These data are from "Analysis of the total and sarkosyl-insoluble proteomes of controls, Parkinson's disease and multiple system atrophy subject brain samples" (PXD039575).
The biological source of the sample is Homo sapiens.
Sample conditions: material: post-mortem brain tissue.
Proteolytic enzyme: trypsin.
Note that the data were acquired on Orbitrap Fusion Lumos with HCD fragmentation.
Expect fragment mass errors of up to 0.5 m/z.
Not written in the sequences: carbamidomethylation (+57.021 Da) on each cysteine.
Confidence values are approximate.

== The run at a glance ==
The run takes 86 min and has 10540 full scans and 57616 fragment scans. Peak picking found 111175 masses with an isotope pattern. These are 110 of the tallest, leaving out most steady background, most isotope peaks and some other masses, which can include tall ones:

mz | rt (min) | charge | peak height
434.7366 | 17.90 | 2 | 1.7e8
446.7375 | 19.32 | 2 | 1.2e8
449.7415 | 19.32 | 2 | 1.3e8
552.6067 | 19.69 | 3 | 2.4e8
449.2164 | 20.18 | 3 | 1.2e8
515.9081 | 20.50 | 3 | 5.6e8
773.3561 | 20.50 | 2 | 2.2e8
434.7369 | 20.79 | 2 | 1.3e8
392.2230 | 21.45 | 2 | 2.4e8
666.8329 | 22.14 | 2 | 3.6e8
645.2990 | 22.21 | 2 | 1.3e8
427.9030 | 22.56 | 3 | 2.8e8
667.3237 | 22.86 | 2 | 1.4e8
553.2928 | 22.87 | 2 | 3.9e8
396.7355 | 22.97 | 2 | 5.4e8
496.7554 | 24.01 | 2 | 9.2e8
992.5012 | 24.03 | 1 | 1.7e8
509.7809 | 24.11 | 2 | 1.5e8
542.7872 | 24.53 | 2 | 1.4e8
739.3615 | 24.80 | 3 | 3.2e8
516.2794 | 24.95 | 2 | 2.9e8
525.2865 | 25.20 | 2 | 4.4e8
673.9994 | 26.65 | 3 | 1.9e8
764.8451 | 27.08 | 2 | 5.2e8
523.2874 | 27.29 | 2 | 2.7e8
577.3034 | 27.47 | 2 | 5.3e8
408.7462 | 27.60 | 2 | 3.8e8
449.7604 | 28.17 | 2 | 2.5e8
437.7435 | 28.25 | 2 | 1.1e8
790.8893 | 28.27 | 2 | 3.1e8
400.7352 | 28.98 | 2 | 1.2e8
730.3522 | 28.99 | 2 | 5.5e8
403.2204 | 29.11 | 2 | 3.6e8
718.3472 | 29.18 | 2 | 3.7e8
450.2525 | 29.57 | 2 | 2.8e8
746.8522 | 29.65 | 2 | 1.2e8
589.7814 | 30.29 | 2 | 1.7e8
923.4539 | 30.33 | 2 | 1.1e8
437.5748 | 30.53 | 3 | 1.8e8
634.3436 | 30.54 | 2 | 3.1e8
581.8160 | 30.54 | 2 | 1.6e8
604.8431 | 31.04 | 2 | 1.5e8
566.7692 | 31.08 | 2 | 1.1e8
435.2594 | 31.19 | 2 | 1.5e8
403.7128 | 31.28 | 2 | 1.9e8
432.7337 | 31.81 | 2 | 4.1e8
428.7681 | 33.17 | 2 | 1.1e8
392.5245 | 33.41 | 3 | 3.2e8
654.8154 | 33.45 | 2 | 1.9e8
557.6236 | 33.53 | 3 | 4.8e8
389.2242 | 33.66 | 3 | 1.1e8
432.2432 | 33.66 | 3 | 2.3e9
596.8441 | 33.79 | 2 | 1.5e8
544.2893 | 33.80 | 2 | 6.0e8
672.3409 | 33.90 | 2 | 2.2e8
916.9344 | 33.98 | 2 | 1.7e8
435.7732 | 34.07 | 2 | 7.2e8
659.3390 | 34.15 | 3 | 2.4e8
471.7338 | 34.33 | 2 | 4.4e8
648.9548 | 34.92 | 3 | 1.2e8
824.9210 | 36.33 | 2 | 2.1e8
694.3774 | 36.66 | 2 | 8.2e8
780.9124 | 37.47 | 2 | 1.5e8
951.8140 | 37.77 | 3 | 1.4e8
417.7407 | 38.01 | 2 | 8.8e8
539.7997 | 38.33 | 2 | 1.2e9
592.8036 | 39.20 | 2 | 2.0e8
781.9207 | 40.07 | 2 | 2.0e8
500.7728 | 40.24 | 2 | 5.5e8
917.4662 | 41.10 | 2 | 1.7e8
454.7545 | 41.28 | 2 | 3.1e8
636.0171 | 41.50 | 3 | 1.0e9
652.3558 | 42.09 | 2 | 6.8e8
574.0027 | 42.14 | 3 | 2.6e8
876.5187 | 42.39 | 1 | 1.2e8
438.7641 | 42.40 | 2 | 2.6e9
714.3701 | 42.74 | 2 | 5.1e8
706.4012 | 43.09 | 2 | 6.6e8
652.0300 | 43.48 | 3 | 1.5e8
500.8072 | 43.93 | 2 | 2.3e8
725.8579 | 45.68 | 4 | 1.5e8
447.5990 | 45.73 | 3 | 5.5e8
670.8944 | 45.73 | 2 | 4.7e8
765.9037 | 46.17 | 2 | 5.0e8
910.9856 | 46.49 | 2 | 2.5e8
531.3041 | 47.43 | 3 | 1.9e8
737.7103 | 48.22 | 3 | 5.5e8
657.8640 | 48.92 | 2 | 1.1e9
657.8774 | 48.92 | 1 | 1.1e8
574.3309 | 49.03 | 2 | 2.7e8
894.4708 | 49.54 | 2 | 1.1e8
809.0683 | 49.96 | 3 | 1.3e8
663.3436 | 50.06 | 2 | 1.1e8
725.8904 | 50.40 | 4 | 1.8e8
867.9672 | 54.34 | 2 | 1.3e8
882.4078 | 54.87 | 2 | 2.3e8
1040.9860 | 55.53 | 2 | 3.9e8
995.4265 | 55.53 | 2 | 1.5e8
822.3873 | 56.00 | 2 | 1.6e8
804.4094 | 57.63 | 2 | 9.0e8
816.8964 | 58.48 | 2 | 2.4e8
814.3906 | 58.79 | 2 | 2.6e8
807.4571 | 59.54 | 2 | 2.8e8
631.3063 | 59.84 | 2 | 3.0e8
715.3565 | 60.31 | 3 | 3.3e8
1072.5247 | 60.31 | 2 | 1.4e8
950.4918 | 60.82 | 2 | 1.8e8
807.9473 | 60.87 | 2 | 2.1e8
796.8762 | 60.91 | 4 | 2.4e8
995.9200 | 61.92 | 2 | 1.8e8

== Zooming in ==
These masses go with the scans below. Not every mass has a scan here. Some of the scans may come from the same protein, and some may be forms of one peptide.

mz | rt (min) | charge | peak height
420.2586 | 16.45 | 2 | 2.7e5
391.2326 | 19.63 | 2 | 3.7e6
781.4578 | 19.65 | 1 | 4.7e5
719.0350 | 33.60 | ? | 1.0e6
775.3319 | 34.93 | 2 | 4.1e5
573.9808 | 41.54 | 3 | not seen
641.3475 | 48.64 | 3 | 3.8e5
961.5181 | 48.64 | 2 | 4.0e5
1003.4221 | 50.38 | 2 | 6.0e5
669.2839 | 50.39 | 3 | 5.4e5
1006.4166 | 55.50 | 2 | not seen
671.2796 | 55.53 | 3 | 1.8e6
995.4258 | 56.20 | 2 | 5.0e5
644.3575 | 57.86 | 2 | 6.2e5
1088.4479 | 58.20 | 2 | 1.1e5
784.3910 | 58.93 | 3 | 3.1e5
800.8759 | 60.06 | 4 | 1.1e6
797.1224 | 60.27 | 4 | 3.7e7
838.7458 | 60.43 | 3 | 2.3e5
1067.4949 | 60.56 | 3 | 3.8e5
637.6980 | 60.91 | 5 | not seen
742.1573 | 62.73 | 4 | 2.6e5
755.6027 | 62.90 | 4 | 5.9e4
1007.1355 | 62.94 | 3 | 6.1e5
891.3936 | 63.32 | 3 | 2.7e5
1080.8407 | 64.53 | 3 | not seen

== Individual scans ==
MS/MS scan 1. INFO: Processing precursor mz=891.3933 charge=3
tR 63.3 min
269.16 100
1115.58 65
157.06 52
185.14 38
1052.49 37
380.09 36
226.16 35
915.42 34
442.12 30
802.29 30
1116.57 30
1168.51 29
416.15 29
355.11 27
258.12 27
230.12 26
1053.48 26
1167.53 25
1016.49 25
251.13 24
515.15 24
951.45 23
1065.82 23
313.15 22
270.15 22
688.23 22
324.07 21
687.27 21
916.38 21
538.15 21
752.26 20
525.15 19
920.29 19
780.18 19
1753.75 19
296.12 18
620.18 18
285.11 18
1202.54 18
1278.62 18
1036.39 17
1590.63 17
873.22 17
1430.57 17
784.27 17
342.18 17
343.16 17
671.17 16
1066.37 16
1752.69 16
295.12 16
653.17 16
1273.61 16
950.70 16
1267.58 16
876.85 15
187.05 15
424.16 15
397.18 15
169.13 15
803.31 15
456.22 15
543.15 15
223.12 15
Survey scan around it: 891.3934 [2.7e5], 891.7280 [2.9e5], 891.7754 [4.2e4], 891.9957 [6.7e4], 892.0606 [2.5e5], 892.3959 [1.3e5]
Candidate sequences:
1) SPQETYDVYCYVDHLDGDVFHL (99%)
Protein: Versican core protein (VCAN, P13611)
Assignments:
y2	269.16
y3	416.15
y4(2+)	258.12
y6	687.27
y7	802.29
y8	915.42
y9	1052.49
y10	1167.53
y14	1752.69
y14(2+)	876.85
y17(2+)	1065.82
y18(2+)	1115.58
b2	185.14
b3	313.15
b4	442.12
b5	543.15
b8	920.29
b20(2+)	1202.54
y2-H2O	251.13
y7-H2O	784.27
b3-H2O	295.12
b3-NH3	296.12
b4-H2O	424.16
b6-H2O	688.23
b9-NH3	1066.37
a2	157.06
a3	285.11
y4 or a5	515.15
y8 M+1	916.38
y9 M+1	1053.48
y14 M+1	1753.75

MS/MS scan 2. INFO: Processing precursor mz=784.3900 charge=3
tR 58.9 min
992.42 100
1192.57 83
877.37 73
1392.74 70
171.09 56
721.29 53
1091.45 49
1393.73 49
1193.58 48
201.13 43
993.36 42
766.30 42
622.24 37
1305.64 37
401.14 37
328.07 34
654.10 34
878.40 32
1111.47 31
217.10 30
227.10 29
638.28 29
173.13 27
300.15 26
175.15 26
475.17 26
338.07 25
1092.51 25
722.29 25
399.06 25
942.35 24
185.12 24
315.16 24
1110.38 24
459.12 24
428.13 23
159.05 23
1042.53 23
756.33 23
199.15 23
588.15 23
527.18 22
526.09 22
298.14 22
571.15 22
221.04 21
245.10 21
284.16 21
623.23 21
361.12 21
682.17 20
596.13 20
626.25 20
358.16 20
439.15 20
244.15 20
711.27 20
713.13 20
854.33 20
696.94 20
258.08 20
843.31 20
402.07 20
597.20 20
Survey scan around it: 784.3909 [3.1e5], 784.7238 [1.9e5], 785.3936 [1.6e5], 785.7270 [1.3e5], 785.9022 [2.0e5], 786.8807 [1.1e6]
Candidate sequences:
1) GIEDTQDTVSLTVDGVVFHYR (99%)
Protein: Versican core protein (VCAN, P13611)
Assignments:
y1	175.15
y2	338.07
y3	475.17
y4	622.24
y5	721.29
y5(2+)	361.12
y7	877.37
y7(2+)	439.15
y8	992.42
y9	1091.45
y10	1192.57
y11	1305.64
y12	1392.74
y12(2+)	696.94
y15(2+)	854.33
b2	171.09
b3	300.15
b15(2+)	766.30
b6-H2O	626.25
b8-NH3	843.31
b9-NH3	942.35
y5 M+1	722.29
y7 M+1	878.40
y8 M+1	993.36
y9 M+1	1092.51
y10 M+1	1193.58
y12 M+1	1393.73

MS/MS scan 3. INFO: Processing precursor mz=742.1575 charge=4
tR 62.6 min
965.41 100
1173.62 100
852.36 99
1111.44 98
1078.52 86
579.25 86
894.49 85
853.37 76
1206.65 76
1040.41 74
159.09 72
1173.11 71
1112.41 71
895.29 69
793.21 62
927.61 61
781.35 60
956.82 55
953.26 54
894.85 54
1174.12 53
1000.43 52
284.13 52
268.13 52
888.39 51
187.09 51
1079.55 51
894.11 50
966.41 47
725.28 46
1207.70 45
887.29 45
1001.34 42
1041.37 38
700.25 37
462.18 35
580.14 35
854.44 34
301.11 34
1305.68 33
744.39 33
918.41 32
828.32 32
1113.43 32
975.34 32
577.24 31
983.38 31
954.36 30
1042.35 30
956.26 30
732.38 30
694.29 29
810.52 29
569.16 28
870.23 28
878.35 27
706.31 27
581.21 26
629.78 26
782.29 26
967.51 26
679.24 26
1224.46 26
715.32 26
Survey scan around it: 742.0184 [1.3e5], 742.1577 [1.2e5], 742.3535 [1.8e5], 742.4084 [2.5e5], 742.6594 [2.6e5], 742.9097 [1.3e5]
Candidate sequences:
1) VSVPTHPEAVGDASLTVVKLLASDAGLYR (99%)
Protein: Versican core protein (VCAN, P13611)
Assignments:
y5	579.25
y6	694.29
y7	781.35
y8	852.36
y9	965.41
y10	1078.52
y11	1206.65
y12	1305.68
y19(2+)	975.34
y23(2+)	1173.62
y24(3+)	828.32
y26(3+)	894.11
y28(3+)	956.26
b2	187.09
b9	918.41
b3-H2O	268.13
a2	159.09
y5 M+1	580.14
y7 M+1	782.29
y9 M+1	966.41
y10 M+1	1079.55
y11 M+1	1207.70

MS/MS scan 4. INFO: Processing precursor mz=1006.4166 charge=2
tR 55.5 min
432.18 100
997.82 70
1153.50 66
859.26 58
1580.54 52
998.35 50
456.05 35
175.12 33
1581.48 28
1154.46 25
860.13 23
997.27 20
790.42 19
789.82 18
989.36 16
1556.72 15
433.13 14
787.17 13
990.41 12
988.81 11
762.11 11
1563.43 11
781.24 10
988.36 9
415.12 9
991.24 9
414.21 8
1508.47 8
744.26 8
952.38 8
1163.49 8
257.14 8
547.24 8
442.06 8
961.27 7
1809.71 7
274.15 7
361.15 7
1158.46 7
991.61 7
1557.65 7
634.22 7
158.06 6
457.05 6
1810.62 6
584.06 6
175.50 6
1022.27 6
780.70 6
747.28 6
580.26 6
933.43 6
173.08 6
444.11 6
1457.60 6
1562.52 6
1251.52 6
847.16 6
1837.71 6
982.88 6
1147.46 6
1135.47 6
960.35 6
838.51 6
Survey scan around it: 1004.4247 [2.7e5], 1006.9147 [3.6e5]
Candidate sequences:
1) NGFDQCDYGWLSDASVR + a sodium ion in place of a proton (+21.982 Da) (site open) (90%)
Protein: Versican core protein (VCAN, P13611)
Assignments:
y1	175.12
y2	274.15
y3	361.15
y4	432.18
y5	547.24
y6	634.22
y7	747.28
y8	933.43
y10	1153.50
y13	1556.72
b4	456.05
b5	584.06
b6	744.26
b7	859.26
b8	1022.27
b13	1580.54
b16	1837.71
y1-NH3	158.06
y2-NH3	257.14
y4-H2O	414.21
y4-NH3	415.12
y10-H2O	1135.47
y11-NH3	1251.52
b13-H2O	1562.52
b13-NH3	1563.43
a16	1809.71
precursor-H2O(2+)	997.27
precursor-NH3(2+)	998.35
y4 M+1	433.13
b4 M+1	457.05
b7 M+1	860.13
y10 M+1	1154.46
y13 M+1	1557.65
b13 M+1	1581.48

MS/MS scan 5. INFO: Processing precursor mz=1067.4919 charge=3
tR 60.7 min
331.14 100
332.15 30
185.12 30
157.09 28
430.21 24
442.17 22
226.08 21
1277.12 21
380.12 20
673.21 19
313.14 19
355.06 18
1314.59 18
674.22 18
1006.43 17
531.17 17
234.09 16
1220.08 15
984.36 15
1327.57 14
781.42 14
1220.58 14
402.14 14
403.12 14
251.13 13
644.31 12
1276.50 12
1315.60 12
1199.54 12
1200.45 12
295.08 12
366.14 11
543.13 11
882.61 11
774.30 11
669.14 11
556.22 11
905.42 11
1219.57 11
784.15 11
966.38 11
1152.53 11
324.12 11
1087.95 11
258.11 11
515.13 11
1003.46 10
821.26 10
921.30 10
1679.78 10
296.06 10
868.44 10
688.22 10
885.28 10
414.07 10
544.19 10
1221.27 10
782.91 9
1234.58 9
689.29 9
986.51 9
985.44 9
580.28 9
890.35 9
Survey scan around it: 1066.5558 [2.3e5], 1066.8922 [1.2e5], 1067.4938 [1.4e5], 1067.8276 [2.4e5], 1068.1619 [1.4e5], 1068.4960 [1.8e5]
Candidate sequences: no reliable match

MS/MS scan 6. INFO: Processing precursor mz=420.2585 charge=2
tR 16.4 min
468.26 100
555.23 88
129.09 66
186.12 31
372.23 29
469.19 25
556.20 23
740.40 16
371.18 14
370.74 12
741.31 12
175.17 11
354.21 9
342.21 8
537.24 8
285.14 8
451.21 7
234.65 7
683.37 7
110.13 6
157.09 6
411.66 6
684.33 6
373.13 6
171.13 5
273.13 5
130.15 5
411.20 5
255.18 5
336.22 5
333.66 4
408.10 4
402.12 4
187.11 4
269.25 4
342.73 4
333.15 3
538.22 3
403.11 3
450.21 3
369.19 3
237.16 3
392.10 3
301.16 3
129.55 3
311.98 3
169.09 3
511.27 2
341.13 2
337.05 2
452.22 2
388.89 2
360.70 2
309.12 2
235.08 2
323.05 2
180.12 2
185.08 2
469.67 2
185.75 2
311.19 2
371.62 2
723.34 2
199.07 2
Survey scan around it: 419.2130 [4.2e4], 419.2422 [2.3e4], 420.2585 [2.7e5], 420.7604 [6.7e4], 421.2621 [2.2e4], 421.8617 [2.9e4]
Candidate sequences:
1) VGKSPPVR (99%)
Protein: Versican core protein (VCAN, P13611)
Assignments:
y1	175.17
y3	371.18
y4	468.26
y5	555.23
y6	683.37
y7	740.40
y7(2+)	370.74
b3	285.14
b4	372.23
y5-H2O	537.24
y7-NH3	723.34
a2	129.09
b4-H2O or y3-NH3	354.21
b4 M+1	373.13
y5 M+1	556.20

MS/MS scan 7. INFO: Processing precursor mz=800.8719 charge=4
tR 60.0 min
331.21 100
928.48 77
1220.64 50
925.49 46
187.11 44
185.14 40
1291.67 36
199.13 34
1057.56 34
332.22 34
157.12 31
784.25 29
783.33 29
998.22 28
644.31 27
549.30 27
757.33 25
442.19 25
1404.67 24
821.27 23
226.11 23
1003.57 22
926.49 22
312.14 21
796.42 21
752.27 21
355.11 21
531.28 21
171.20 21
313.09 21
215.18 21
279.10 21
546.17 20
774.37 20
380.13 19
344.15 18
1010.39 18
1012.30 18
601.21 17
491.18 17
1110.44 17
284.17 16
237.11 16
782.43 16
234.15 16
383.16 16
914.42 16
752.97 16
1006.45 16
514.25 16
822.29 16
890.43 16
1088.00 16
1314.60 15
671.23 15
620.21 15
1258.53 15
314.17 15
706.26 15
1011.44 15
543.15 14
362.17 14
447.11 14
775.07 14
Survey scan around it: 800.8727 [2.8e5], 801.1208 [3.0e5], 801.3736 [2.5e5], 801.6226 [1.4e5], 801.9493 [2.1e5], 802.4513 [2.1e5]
Compared with scan 1, the neutral mass is about 528.30 Da heavier. Shared peaks include that scan's b2, b4 and b5.
Candidate sequences:
1) SPQETYDVYCYVDH[Oxidation]LDGDVFHLTVPSK (60%)
2) something unlisted (40%)
Protein: Versican core protein (VCAN, P13611), if the peptide is right
Assignments:
y2	234.15
y3	331.21
y5	531.28
y6	644.31
y8	928.48
y12	1314.60
y25(3+)	1006.45
b2	185.14
b4	442.19
b5	543.15
b6	706.26
b7	821.27
a2	157.12
y5-NH3 or y9(2+)	514.25
precursor-H2O(4+)	796.42
b7 M+1	822.29

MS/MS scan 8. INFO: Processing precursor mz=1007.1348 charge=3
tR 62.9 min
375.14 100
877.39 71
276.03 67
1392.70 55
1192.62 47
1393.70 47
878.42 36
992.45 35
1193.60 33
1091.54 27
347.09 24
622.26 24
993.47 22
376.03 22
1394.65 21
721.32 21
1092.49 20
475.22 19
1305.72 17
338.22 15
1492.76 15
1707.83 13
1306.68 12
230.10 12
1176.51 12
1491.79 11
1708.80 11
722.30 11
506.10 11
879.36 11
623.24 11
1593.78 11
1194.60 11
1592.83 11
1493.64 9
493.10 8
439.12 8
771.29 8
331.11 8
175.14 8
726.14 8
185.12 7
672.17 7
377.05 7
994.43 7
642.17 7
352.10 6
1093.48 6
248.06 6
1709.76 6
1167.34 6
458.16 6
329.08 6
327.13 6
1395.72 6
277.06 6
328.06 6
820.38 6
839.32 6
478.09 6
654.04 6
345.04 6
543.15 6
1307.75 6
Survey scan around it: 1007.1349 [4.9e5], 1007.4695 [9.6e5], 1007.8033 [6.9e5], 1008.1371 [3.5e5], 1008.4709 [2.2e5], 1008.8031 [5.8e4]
Against scan 2, the neutral mass is about 668.23 Da heavier. The peaks in common include scan 2's y5, y7, y7(2+), y8, y9, y10, y11 and y12. Shifted by that mass: that scan's b2 to 839.32 (b7 here).
Candidate sequences:
1) CDVMYGIEDTQDTVSLTVDGVVFHYR (99%)
Protein: Versican core protein (VCAN, P13611)
Assignments:
y1	175.14
y2	338.22
y3	475.22
y4	622.26
y5	721.32
y6	820.38
y7	877.39
y7(2+)	439.12
y8	992.45
y9	1091.54
y10	1192.62
y11	1305.72
y12	1392.70
y13	1491.79
y14	1592.83
y15	1707.83
y21(2+)	1176.51
b2	276.03
b3	375.14
b4	506.10
b6	726.14
b7	839.32
y3-NH3	458.16
a2	248.06
a3	347.09
a4	478.09
b3 M+1	376.03
y4 M+1	623.24
y5 M+1	722.30
y7 M+1	878.42
y8 M+1	993.47
y9 M+1	1092.49
y10 M+1	1193.60
y11 M+1	1306.68
y12 M+1	1393.70
y14 M+1	1593.78
y15 M+1	1708.80

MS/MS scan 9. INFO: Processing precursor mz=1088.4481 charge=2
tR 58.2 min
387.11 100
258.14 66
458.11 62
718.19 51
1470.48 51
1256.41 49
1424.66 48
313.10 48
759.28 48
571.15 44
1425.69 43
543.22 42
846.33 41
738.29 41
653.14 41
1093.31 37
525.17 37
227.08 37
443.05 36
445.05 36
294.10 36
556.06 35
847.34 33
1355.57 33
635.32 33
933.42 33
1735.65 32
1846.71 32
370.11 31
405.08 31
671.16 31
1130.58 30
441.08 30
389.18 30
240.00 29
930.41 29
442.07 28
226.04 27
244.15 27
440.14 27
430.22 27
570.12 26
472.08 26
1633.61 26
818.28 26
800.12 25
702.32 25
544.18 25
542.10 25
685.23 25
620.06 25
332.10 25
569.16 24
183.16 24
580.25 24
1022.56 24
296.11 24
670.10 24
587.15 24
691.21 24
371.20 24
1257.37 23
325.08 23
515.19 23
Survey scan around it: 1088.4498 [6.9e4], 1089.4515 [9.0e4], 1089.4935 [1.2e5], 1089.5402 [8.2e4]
Relative to scan 1, this peptide measures about 496.28 Da lighter. The peaks in common include scan 1's b3 and b5. Moved by the same mass: that scan's y9 to 556.06 (y5 here), y10 to 671.16 (y6 here), y14 to 1256.41 (y10 here).
Candidate sequences:
1) SPQETYDVYCYVDHLDGD (99%)
Protein: Versican core protein (VCAN, P13611)
Assignments:
y5	556.06
y6	671.16
y8	933.42
y9	1093.31
y10	1256.41
y11	1355.57
y12	1470.48
y13	1633.61
b3	313.10
b5	543.22
y6-H2O	653.14
b3-NH3	296.11
b5-H2O	525.17
a5	515.19
y10 M+1	1257.37

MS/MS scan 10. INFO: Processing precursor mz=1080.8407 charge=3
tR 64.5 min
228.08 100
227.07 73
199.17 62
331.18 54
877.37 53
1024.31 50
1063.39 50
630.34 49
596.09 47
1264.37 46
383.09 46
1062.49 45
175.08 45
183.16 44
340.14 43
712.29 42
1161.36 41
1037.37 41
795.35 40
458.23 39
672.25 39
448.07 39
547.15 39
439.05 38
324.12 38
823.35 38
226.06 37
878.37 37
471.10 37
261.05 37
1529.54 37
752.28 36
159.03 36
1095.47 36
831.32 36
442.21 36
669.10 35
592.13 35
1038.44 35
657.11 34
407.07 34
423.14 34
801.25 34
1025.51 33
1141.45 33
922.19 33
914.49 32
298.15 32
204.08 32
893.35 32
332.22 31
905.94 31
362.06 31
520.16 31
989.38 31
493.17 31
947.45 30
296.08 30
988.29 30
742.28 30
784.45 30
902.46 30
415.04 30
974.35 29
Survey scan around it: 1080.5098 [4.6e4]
Candidate sequences: no confident match

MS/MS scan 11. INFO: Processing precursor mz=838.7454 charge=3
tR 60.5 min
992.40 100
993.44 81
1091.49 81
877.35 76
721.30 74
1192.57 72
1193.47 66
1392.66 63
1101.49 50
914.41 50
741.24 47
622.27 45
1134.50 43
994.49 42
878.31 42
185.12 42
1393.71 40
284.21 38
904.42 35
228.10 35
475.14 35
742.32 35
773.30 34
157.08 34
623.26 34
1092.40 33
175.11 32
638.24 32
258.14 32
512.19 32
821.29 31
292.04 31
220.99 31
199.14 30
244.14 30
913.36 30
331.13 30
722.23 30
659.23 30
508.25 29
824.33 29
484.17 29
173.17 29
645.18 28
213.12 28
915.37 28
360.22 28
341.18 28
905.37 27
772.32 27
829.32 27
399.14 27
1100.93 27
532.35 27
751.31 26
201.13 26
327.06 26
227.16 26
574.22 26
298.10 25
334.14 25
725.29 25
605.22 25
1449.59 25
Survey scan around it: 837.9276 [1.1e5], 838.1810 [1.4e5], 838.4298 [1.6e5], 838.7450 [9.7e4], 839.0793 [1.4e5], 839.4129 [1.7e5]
Against scan 2, this peptide measures about 163.07 Da heavier. Recurring here: scan 2's y3, y4, y5, y7, y8, y9, y10 and y12. Shifted by that mass: scan 2's b2 to 334.14 (b3 here).
Candidate sequences:
1) YGIEDTQDTVSLTVDGVVFHYR (99%)
Protein: Versican core protein (VCAN, P13611)
Assignments:
y1	175.11
y3	475.14
y4	622.27
y5	721.30
y7	877.35
y8	992.40
y9	1091.49
y10	1192.57
y12	1392.66
b2	220.99
b3	334.14
y1-H2O	157.08
b11(2+) or y4-NH3	605.22
y5 M+1	722.23
y7 M+1	878.31
y8 M+1	993.44
y9 M+1	1092.40
y10 M+1	1193.47
y12 M+1	1393.71

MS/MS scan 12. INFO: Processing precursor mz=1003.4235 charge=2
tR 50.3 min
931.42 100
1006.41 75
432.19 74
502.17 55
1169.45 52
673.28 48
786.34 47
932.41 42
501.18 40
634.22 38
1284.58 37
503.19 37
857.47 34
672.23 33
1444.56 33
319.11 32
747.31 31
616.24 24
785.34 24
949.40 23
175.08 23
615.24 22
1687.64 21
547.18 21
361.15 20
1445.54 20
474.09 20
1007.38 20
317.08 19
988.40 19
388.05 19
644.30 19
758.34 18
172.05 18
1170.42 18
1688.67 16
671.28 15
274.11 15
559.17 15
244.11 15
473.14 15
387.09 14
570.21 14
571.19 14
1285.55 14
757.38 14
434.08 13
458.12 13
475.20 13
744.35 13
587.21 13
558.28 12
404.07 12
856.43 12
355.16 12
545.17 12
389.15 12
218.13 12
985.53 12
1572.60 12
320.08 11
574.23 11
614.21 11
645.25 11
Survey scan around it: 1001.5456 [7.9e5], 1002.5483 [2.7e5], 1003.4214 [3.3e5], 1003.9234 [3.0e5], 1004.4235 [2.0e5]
Against scan 4, this peptide measures about 5.99 Da lighter. Shared peaks include scan 4's y1, y2, y3, y4, y5, y6 and y7.
Candidate sequences:
1) NGFDQCDYGW[Oxidation]LSDASVR (90%)
Protein: Versican core protein (VCAN, P13611)
Assignments:
y1	175.08
y2	274.11
y3	361.15
y4	432.19
y5	547.18
y6	634.22
y7	747.31
y8	949.40
y9	1006.41
y10	1169.45
y11	1284.58
y12	1444.56
y13	1572.60
y14	1687.64
b2	172.05
b3	319.11
b4	434.08
y6-H2O	616.24
y9-H2O	988.40
b5-NH3	545.17
y9 M+1	1007.38
y10 M+1	1170.42
y11 M+1	1285.55
y12 M+1	1445.54
y14 M+1	1688.67

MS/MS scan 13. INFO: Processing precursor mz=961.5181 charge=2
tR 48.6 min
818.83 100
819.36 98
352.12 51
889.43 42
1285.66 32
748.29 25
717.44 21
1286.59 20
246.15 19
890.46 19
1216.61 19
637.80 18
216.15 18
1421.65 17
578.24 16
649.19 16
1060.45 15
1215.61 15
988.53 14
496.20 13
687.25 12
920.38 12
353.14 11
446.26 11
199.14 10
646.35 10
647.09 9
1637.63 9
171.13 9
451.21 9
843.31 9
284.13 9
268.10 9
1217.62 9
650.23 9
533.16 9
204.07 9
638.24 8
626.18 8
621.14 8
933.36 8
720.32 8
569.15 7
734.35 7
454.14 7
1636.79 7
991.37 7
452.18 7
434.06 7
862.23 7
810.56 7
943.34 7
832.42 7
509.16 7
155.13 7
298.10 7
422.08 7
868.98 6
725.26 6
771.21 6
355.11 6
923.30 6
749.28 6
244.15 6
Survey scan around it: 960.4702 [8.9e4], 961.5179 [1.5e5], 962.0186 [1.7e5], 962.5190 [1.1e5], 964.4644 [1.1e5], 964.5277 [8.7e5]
Candidate sequences:
1) VSVP[Oxidation]THPEAVGDASLTVVK (50%)
2) VSVPTH[Oxidation]PEAVGDASLTVVK (35%)
3) something unlisted (15%)
Protein: Versican core protein (VCAN, P13611)
Assignments, taking the likeliest candidate:
y2	246.15
y4	446.26
y6	646.35
y7	717.44
y8	832.42
y9	889.43
y10	988.53
y13	1285.66
y16	1636.79
y16(2+)	818.83
b7	734.35
b3-H2O	268.10
y9 M+1	890.46
y13 M+1	1286.59

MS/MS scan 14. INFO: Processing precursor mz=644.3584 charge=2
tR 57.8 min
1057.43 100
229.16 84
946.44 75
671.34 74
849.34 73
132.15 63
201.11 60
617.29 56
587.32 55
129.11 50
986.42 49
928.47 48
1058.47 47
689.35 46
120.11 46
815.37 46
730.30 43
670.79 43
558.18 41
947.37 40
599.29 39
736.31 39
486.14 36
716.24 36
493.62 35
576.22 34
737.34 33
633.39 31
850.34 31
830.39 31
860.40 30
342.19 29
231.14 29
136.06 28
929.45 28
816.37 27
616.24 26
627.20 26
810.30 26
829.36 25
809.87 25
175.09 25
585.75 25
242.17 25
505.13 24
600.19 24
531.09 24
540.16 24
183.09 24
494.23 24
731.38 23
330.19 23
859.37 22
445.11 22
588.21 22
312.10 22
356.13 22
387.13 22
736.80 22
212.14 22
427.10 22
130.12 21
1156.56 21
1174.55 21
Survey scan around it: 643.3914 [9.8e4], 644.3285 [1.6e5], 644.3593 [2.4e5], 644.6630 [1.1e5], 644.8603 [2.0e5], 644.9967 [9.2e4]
Candidate sequences:
1) LDISEIKEEVL (99%)
Protein: Versican core protein (VCAN, P13611)
Assignments:
y1	132.15
y2	231.14
y5	617.29
y6	730.30
y7	859.37
y8	946.44
y10	1174.55
b2	229.16
b3	342.19
b5	558.18
b6	671.34
b8	928.47
b9	1057.43
b10	1156.56
b5-H2O	540.16
a2	201.11
y6 M+1	731.38
y8 M+1	947.37
b9 M+1	1058.47

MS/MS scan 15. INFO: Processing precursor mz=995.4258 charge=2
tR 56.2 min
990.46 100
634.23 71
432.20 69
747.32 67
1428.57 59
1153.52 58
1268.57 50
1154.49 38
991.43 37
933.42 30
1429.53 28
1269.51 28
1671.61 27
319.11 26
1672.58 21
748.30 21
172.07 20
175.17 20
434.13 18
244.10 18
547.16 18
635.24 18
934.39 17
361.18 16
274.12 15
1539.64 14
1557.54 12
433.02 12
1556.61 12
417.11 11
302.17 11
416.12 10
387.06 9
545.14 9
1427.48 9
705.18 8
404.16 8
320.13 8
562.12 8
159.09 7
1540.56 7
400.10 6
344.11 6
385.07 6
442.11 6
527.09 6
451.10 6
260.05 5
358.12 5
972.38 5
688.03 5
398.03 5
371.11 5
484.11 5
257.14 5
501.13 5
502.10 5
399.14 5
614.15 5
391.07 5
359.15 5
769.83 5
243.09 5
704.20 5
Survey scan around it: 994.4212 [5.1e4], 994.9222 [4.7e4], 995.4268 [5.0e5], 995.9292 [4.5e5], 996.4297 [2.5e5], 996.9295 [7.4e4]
Compared with scan 12, the neutral mass is about 16.00 Da lighter. The peaks in common include scan 12's b4, y1, y2, y3, y4, y5, y6 and y7. Moved by the same mass: scan 12's y8 to 933.42, y9 to 990.46, y10 to 1153.52, y11 to 1268.57, y12 to 1428.57.
Candidate sequences:
1) NGFDQCDYGWLSDASVR (99%)
Protein: Versican core protein (VCAN, P13611)
Assignments:
y1	175.17
y2	274.12
y3	361.18
y4	432.20
y5	547.16
y6	634.23
y7	747.32
y8	933.42
y9	990.46
y10	1153.52
y11	1268.57
y12	1428.57
y13	1556.61
y14	1671.61
b2	172.07
b3	319.11
b4	434.13
b5	562.12
y2-NH3	257.14
y3-NH3	344.11
y13-NH3	1539.64
y13-H2O(2+)	769.83
b3-NH3	302.17
b4-H2O	416.12
b4-NH3	417.11
b5-NH3	545.14
b6-H2O	704.20
b6-NH3	705.18
imm. W	159.09
y4 M+1	433.02
y6 M+1	635.24
y7 M+1	748.30
y8 M+1	934.39
y9 M+1	991.43
y10 M+1	1154.49
y11 M+1	1269.51
y12 M+1	1429.53
y13 M+1	1557.54
y14 M+1	1672.58

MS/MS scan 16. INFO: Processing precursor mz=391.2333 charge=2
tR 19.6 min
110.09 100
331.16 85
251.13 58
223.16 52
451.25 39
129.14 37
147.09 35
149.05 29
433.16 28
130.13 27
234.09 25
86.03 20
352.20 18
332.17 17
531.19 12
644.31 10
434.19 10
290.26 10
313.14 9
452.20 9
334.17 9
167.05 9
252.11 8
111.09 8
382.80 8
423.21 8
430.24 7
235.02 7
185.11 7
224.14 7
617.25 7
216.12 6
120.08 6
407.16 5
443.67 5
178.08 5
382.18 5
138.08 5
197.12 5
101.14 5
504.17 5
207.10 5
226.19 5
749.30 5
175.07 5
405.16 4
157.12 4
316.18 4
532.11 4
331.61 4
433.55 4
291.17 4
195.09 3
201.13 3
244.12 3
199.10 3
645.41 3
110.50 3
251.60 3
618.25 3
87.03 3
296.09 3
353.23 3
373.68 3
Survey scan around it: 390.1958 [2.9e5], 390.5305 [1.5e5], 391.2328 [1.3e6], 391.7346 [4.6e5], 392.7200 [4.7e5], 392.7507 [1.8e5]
Candidate sequences:
1) HLTVPSK (99%)
Protein: Versican core protein (VCAN, P13611)
Assignments:
y1	147.09
y2	234.09
y3	331.16
y4	430.24
y5	531.19
y6	644.31
b2	251.13
b3	352.20
b4	451.25
y1-H2O	129.14
y3-H2O	313.14
b3-H2O	334.17
b4-H2O	433.16
b6-H2O	617.25
a2	223.16
a4	423.21
imm. L/I	86.03
b3 M+1	353.23
b4 M+1	452.20
y5 M+1	532.11
b6-H2O M+1	618.25
y6 M+1	645.41

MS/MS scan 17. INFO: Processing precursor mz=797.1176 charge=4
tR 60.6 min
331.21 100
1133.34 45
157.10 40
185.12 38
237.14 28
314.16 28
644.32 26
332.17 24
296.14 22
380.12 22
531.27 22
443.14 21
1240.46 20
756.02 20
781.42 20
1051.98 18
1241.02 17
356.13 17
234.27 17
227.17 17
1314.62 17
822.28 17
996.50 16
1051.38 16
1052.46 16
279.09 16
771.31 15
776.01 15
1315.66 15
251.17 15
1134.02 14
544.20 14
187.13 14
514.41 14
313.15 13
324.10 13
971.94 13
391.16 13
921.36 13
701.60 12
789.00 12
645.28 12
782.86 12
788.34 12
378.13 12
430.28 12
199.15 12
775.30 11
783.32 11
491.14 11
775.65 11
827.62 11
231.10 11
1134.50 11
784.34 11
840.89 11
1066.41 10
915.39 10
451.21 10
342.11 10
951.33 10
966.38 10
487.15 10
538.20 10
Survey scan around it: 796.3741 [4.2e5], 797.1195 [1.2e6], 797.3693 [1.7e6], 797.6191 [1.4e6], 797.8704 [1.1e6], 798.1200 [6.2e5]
Against scan 1, the neutral mass is about 513.28 Da heavier. Shared peaks include scan 1's b2. Moved by the same mass, divided by the ion's charge: scan 1's y4(2+) to 514.41 (y9(2+) here), y14(2+) to 1133.34 (y19(2+) here).
Candidate sequences:
1) SPQ[Deamidated]ETYDVYCYVDHLDGDVFHLTVPSK (98%)
Protein: Versican core protein (VCAN, P13611)
Assignments:
y3	331.21
y4	430.28
y5	531.27
y6	644.32
y7	781.42
y7(2+)	391.16
y9(2+)	514.41
y12	1314.62
y14(2+)	782.86
y15(2+)	840.89
y17(2+)	971.94
y18(2+)	1051.98
y18(3+)	701.60
y19(2+)	1133.34
y20(3+)	789.00
y23(3+)	915.39
b2	185.12
b4	443.14
b5	544.20
b7	822.28
b8	921.36
y3-H2O	313.15
b3-H2O	296.14
b9-H2O	1066.41
a2	157.10
b3 or y3-NH3	314.16
y6 M+1	645.28
y12 M+1	1315.66

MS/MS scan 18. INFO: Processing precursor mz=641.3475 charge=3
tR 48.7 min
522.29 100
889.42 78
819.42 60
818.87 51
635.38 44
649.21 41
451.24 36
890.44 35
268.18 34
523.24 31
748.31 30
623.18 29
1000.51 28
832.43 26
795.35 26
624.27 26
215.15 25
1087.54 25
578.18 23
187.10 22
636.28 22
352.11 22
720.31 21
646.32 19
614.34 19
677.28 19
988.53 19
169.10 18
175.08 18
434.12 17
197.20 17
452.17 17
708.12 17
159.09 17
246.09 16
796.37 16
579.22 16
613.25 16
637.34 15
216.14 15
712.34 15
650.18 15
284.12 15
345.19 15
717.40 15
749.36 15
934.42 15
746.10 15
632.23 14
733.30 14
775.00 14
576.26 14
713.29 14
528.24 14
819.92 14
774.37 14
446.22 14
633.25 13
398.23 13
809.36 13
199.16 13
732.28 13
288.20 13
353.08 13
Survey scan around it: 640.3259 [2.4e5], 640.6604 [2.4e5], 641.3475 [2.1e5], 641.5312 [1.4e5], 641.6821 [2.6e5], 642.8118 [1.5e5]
Candidate sequences:
1) VSVP[Oxidation]THPEAVGDASLTVVK (45%)
2) VSVPTH[Oxidation]PEAVGDASLTVVK (15%)
3) VSVPTHP[Oxidation]EAVGDASLTVVK (10%)
4) something unlisted (30%)
Protein: Versican core protein (VCAN, P13611), if the peptide is right
Assignments, taking the likeliest candidate:
y2	246.09
y3	345.19
y4	446.22
y6	646.32
y7	717.40
y8	832.43
y9	889.42
y10	988.53
y14(2+)	712.34
y16(2+)	819.42
b2	187.10
b9	934.42
b2-H2O	169.10
b3-H2O	268.18
a2	159.09
precursor-H2O(3+)	635.38
y9 M+1	890.44

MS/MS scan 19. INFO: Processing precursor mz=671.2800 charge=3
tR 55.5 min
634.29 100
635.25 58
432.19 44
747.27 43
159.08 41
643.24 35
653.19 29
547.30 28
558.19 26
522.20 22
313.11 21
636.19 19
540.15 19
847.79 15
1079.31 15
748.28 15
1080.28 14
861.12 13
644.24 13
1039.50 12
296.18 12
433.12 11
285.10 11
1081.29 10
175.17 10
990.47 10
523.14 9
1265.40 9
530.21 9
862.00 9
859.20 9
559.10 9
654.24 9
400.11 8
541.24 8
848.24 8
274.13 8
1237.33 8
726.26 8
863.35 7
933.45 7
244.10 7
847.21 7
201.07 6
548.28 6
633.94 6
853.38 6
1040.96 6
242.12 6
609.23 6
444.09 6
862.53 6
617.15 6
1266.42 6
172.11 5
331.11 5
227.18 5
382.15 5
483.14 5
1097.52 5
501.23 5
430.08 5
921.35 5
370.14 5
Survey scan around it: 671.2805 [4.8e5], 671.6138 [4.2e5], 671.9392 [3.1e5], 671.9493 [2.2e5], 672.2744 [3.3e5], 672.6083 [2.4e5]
The same neutral mass as scan 4, in a different charge state and at about the same time. A modification may sit on another residue here, which would move the fragments between the two sites. Shared peaks include scan 4's b7, y1, y2, y4, y5, y6, y7 and y8.
Candidate sequences:
1) NGFDQCDYGWLSDASVR with a sodium ion in place of a proton (+21.982 Da) (unlocalised) (90%)
Protein: Versican core protein (VCAN, P13611)
Assignments:
y1	175.17
y2	274.13
y4	432.19
y5	547.30
y6	634.29
y7	747.27
y8	933.45
y9	990.47
y12(2+)	726.26
y14(2+)	847.79
y15(2+)	921.35
b2	172.11
b7	859.20
b9	1079.31
b9(2+)	540.15
b10	1265.40
y5-NH3	530.21
imm. W	159.08
y4 M+1	433.12
y5 M+1	548.28
y7 M+1	748.28
b10 M+1	1266.42

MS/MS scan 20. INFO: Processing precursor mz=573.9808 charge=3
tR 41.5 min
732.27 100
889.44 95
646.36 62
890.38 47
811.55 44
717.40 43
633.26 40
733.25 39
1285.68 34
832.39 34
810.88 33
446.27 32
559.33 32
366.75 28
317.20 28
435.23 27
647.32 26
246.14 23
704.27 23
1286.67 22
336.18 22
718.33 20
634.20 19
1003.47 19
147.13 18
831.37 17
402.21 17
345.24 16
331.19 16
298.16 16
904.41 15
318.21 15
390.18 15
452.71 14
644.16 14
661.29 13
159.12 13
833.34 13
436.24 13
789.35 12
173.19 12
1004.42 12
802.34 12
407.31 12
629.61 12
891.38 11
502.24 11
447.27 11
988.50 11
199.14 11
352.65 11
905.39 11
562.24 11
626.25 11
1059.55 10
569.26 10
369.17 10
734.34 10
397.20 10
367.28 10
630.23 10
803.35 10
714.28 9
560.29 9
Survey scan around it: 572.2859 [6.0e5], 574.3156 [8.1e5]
Candidate sequences:
1) VPTHPEAVGDASLTVVK (99%)
Protein: Versican core protein (VCAN, P13611)
Assignments:
y1	147.13
y2	246.14
y3	345.24
y3(2+)	173.19
y4	446.27
y5	559.33
y6	646.36
y7	717.40
y8	832.39
y9	889.44
y10	988.50
y11	1059.55
y13	1285.68
y16(2+)	810.88
b3	298.16
b4	435.23
b6	661.29
b6(2+)	331.19
b7	732.27
b7(2+)	366.75
b8	831.37
b10	1003.47
b10(2+)	502.24
b7-H2O	714.28
a6	633.26
y4 M+1	447.27
y5 M+1	560.29
y6 M+1	647.32
y7 M+1	718.33
b7 M+1	733.25
y8 M+1	833.34
y9 M+1	890.38
b10 M+1	1004.42
y13 M+1	1286.67

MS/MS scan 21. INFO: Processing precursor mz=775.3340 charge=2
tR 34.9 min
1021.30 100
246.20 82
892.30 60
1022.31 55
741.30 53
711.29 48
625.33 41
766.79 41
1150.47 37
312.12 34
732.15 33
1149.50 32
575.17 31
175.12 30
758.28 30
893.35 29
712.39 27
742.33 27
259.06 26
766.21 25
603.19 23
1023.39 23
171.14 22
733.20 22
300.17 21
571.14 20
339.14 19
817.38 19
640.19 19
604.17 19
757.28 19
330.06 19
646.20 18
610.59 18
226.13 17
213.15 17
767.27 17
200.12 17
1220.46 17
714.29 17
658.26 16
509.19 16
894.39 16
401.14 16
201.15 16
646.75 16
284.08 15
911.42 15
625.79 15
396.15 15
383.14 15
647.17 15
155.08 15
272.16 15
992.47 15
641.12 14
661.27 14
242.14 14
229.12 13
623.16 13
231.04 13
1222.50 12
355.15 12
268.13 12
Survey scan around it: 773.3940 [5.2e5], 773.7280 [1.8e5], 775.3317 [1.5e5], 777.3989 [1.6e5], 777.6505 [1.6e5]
Candidate sequences:
1) EEAAKECENQDAR (99%)
Protein: Versican core protein (VCAN, P13611)
Assignments:
y1	175.12
y2	246.20
y5	603.19
y6	732.15
y7	892.30
y8	1021.30
y9	1149.50
y9(2+)	575.17
y10	1220.46
y11(2+)	646.20
y12(2+)	711.29
b2	259.06
b3	330.06
b4	401.14
b6	658.26
y2-NH3	229.12
y6-H2O	714.29
b3-H2O	312.12
b4-H2O	383.14
b6-H2O	640.19
a2	231.04
precursor-H2O(2+)	766.21
y7 M+1	893.35
y8 M+1	1022.31

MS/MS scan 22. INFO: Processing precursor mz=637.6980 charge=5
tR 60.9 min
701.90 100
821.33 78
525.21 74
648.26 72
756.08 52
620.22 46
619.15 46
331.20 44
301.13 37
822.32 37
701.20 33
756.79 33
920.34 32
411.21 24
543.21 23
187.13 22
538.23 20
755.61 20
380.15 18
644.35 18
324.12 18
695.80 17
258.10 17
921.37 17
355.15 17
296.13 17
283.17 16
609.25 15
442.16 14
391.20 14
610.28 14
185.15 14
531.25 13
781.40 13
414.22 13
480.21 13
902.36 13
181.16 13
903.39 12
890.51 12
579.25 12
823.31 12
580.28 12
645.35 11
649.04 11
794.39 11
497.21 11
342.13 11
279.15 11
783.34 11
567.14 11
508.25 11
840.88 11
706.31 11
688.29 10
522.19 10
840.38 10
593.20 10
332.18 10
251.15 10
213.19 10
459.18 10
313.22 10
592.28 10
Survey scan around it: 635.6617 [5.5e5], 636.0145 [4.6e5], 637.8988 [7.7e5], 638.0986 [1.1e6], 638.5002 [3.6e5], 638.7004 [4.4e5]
Against scan 17, the neutral mass is about 0.99 Da lighter. Shared peaks include that scan's b2, y3, y5, y6, y7, y7(2+) and y15(2+).
Candidate sequences:
1) SPQETYDVYCYVDHLDGDVFHLTVPSK (99%)
Protein: Versican core protein (VCAN, P13611)
Assignments:
y3	331.20
y5	531.25
y6	644.35
y7	781.40
y7(2+)	391.20
y15(2+)	840.88
y17(3+)	648.26
y19(3+)	756.08
b2	185.15
b4	442.16
b5	543.21
b6	706.31
b7	821.33
b8	920.34
b3-NH3	296.13
b5-H2O	525.21
b6-H2O	688.29
b8-H2O	902.36
a4	414.22
b3 or y3-H2O	313.22
b7 M+1	822.32
b8 M+1	921.37

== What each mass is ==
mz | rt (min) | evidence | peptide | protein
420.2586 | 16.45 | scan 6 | VGKSPPVR | VCAN
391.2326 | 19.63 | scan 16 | HLTVPSK | VCAN
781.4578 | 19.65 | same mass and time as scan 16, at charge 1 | HLTVPSK | VCAN
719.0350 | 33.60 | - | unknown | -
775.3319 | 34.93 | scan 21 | EEAAKECENQDAR | VCAN
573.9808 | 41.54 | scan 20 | VPTHPEAVGDASLTVVK | VCAN
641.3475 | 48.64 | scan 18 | VSVP[Oxidation]THPEAVGDASLTVVK (only a guess) | VCAN, if the peptide is right
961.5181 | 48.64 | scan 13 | VSVP[Oxidation]THPEAVGDASLTVVK (site uncertain) | VCAN
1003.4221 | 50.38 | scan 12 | NGFDQCDYGW[Oxidation]LSDASVR | VCAN
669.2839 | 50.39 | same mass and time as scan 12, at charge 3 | NGFDQCDYGW[Oxidation]LSDASVR | VCAN
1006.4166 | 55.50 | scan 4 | NGFDQCDYGWLSDASVR with a sodium ion in place of a proton (+21.982 Da) (unlocalised) | VCAN
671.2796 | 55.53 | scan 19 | NGFDQCDYGWLSDASVR, carrying a sodium ion in place of a proton (+21.982 Da) at an undetermined site | VCAN
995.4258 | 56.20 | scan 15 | NGFDQCDYGWLSDASVR | VCAN
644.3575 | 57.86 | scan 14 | LDISEIKEEVL | VCAN
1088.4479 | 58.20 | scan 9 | SPQETYDVYCYVDHLDGD | VCAN
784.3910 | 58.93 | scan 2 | GIEDTQDTVSLTVDGVVFHYR | VCAN
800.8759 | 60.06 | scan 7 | SPQETYDVYCYVDH[Oxidation]LDGDVFHLTVPSK (uncertain) | VCAN, if the peptide is right
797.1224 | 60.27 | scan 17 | SPQ[Deamidated]ETYDVYCYVDHLDGDVFHLTVPSK | VCAN
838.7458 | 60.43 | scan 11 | YGIEDTQDTVSLTVDGVVFHYR | VCAN
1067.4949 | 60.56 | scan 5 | unknown | -
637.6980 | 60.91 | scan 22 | SPQETYDVYCYVDHLDGDVFHLTVPSK | VCAN
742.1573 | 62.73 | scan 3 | VSVPTHPEAVGDASLTVVKLLASDAGLYR | VCAN
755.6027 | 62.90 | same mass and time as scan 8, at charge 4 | CDVMYGIEDTQDTVSLTVDGVVFHYR | VCAN
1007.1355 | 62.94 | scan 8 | CDVMYGIEDTQDTVSLTVDGVVFHYR | VCAN
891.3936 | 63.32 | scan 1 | SPQETYDVYCYVDHLDGDVFHL | VCAN
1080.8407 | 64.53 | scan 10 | unknown | -

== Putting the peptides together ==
- Scans 1, 2, 3, 4, 6, 8, 9, 11, 12, 13, 14, 15, 16, 17, 19, 20, 21 and 22: 14 peptides of Versican core protein (VCAN, P13611). These scans cover residues 26-33, 101-155, 234-260, 264-276, 289-305 and 450-460 of its 3396 residues. Scans 7 and 18 may belong here too.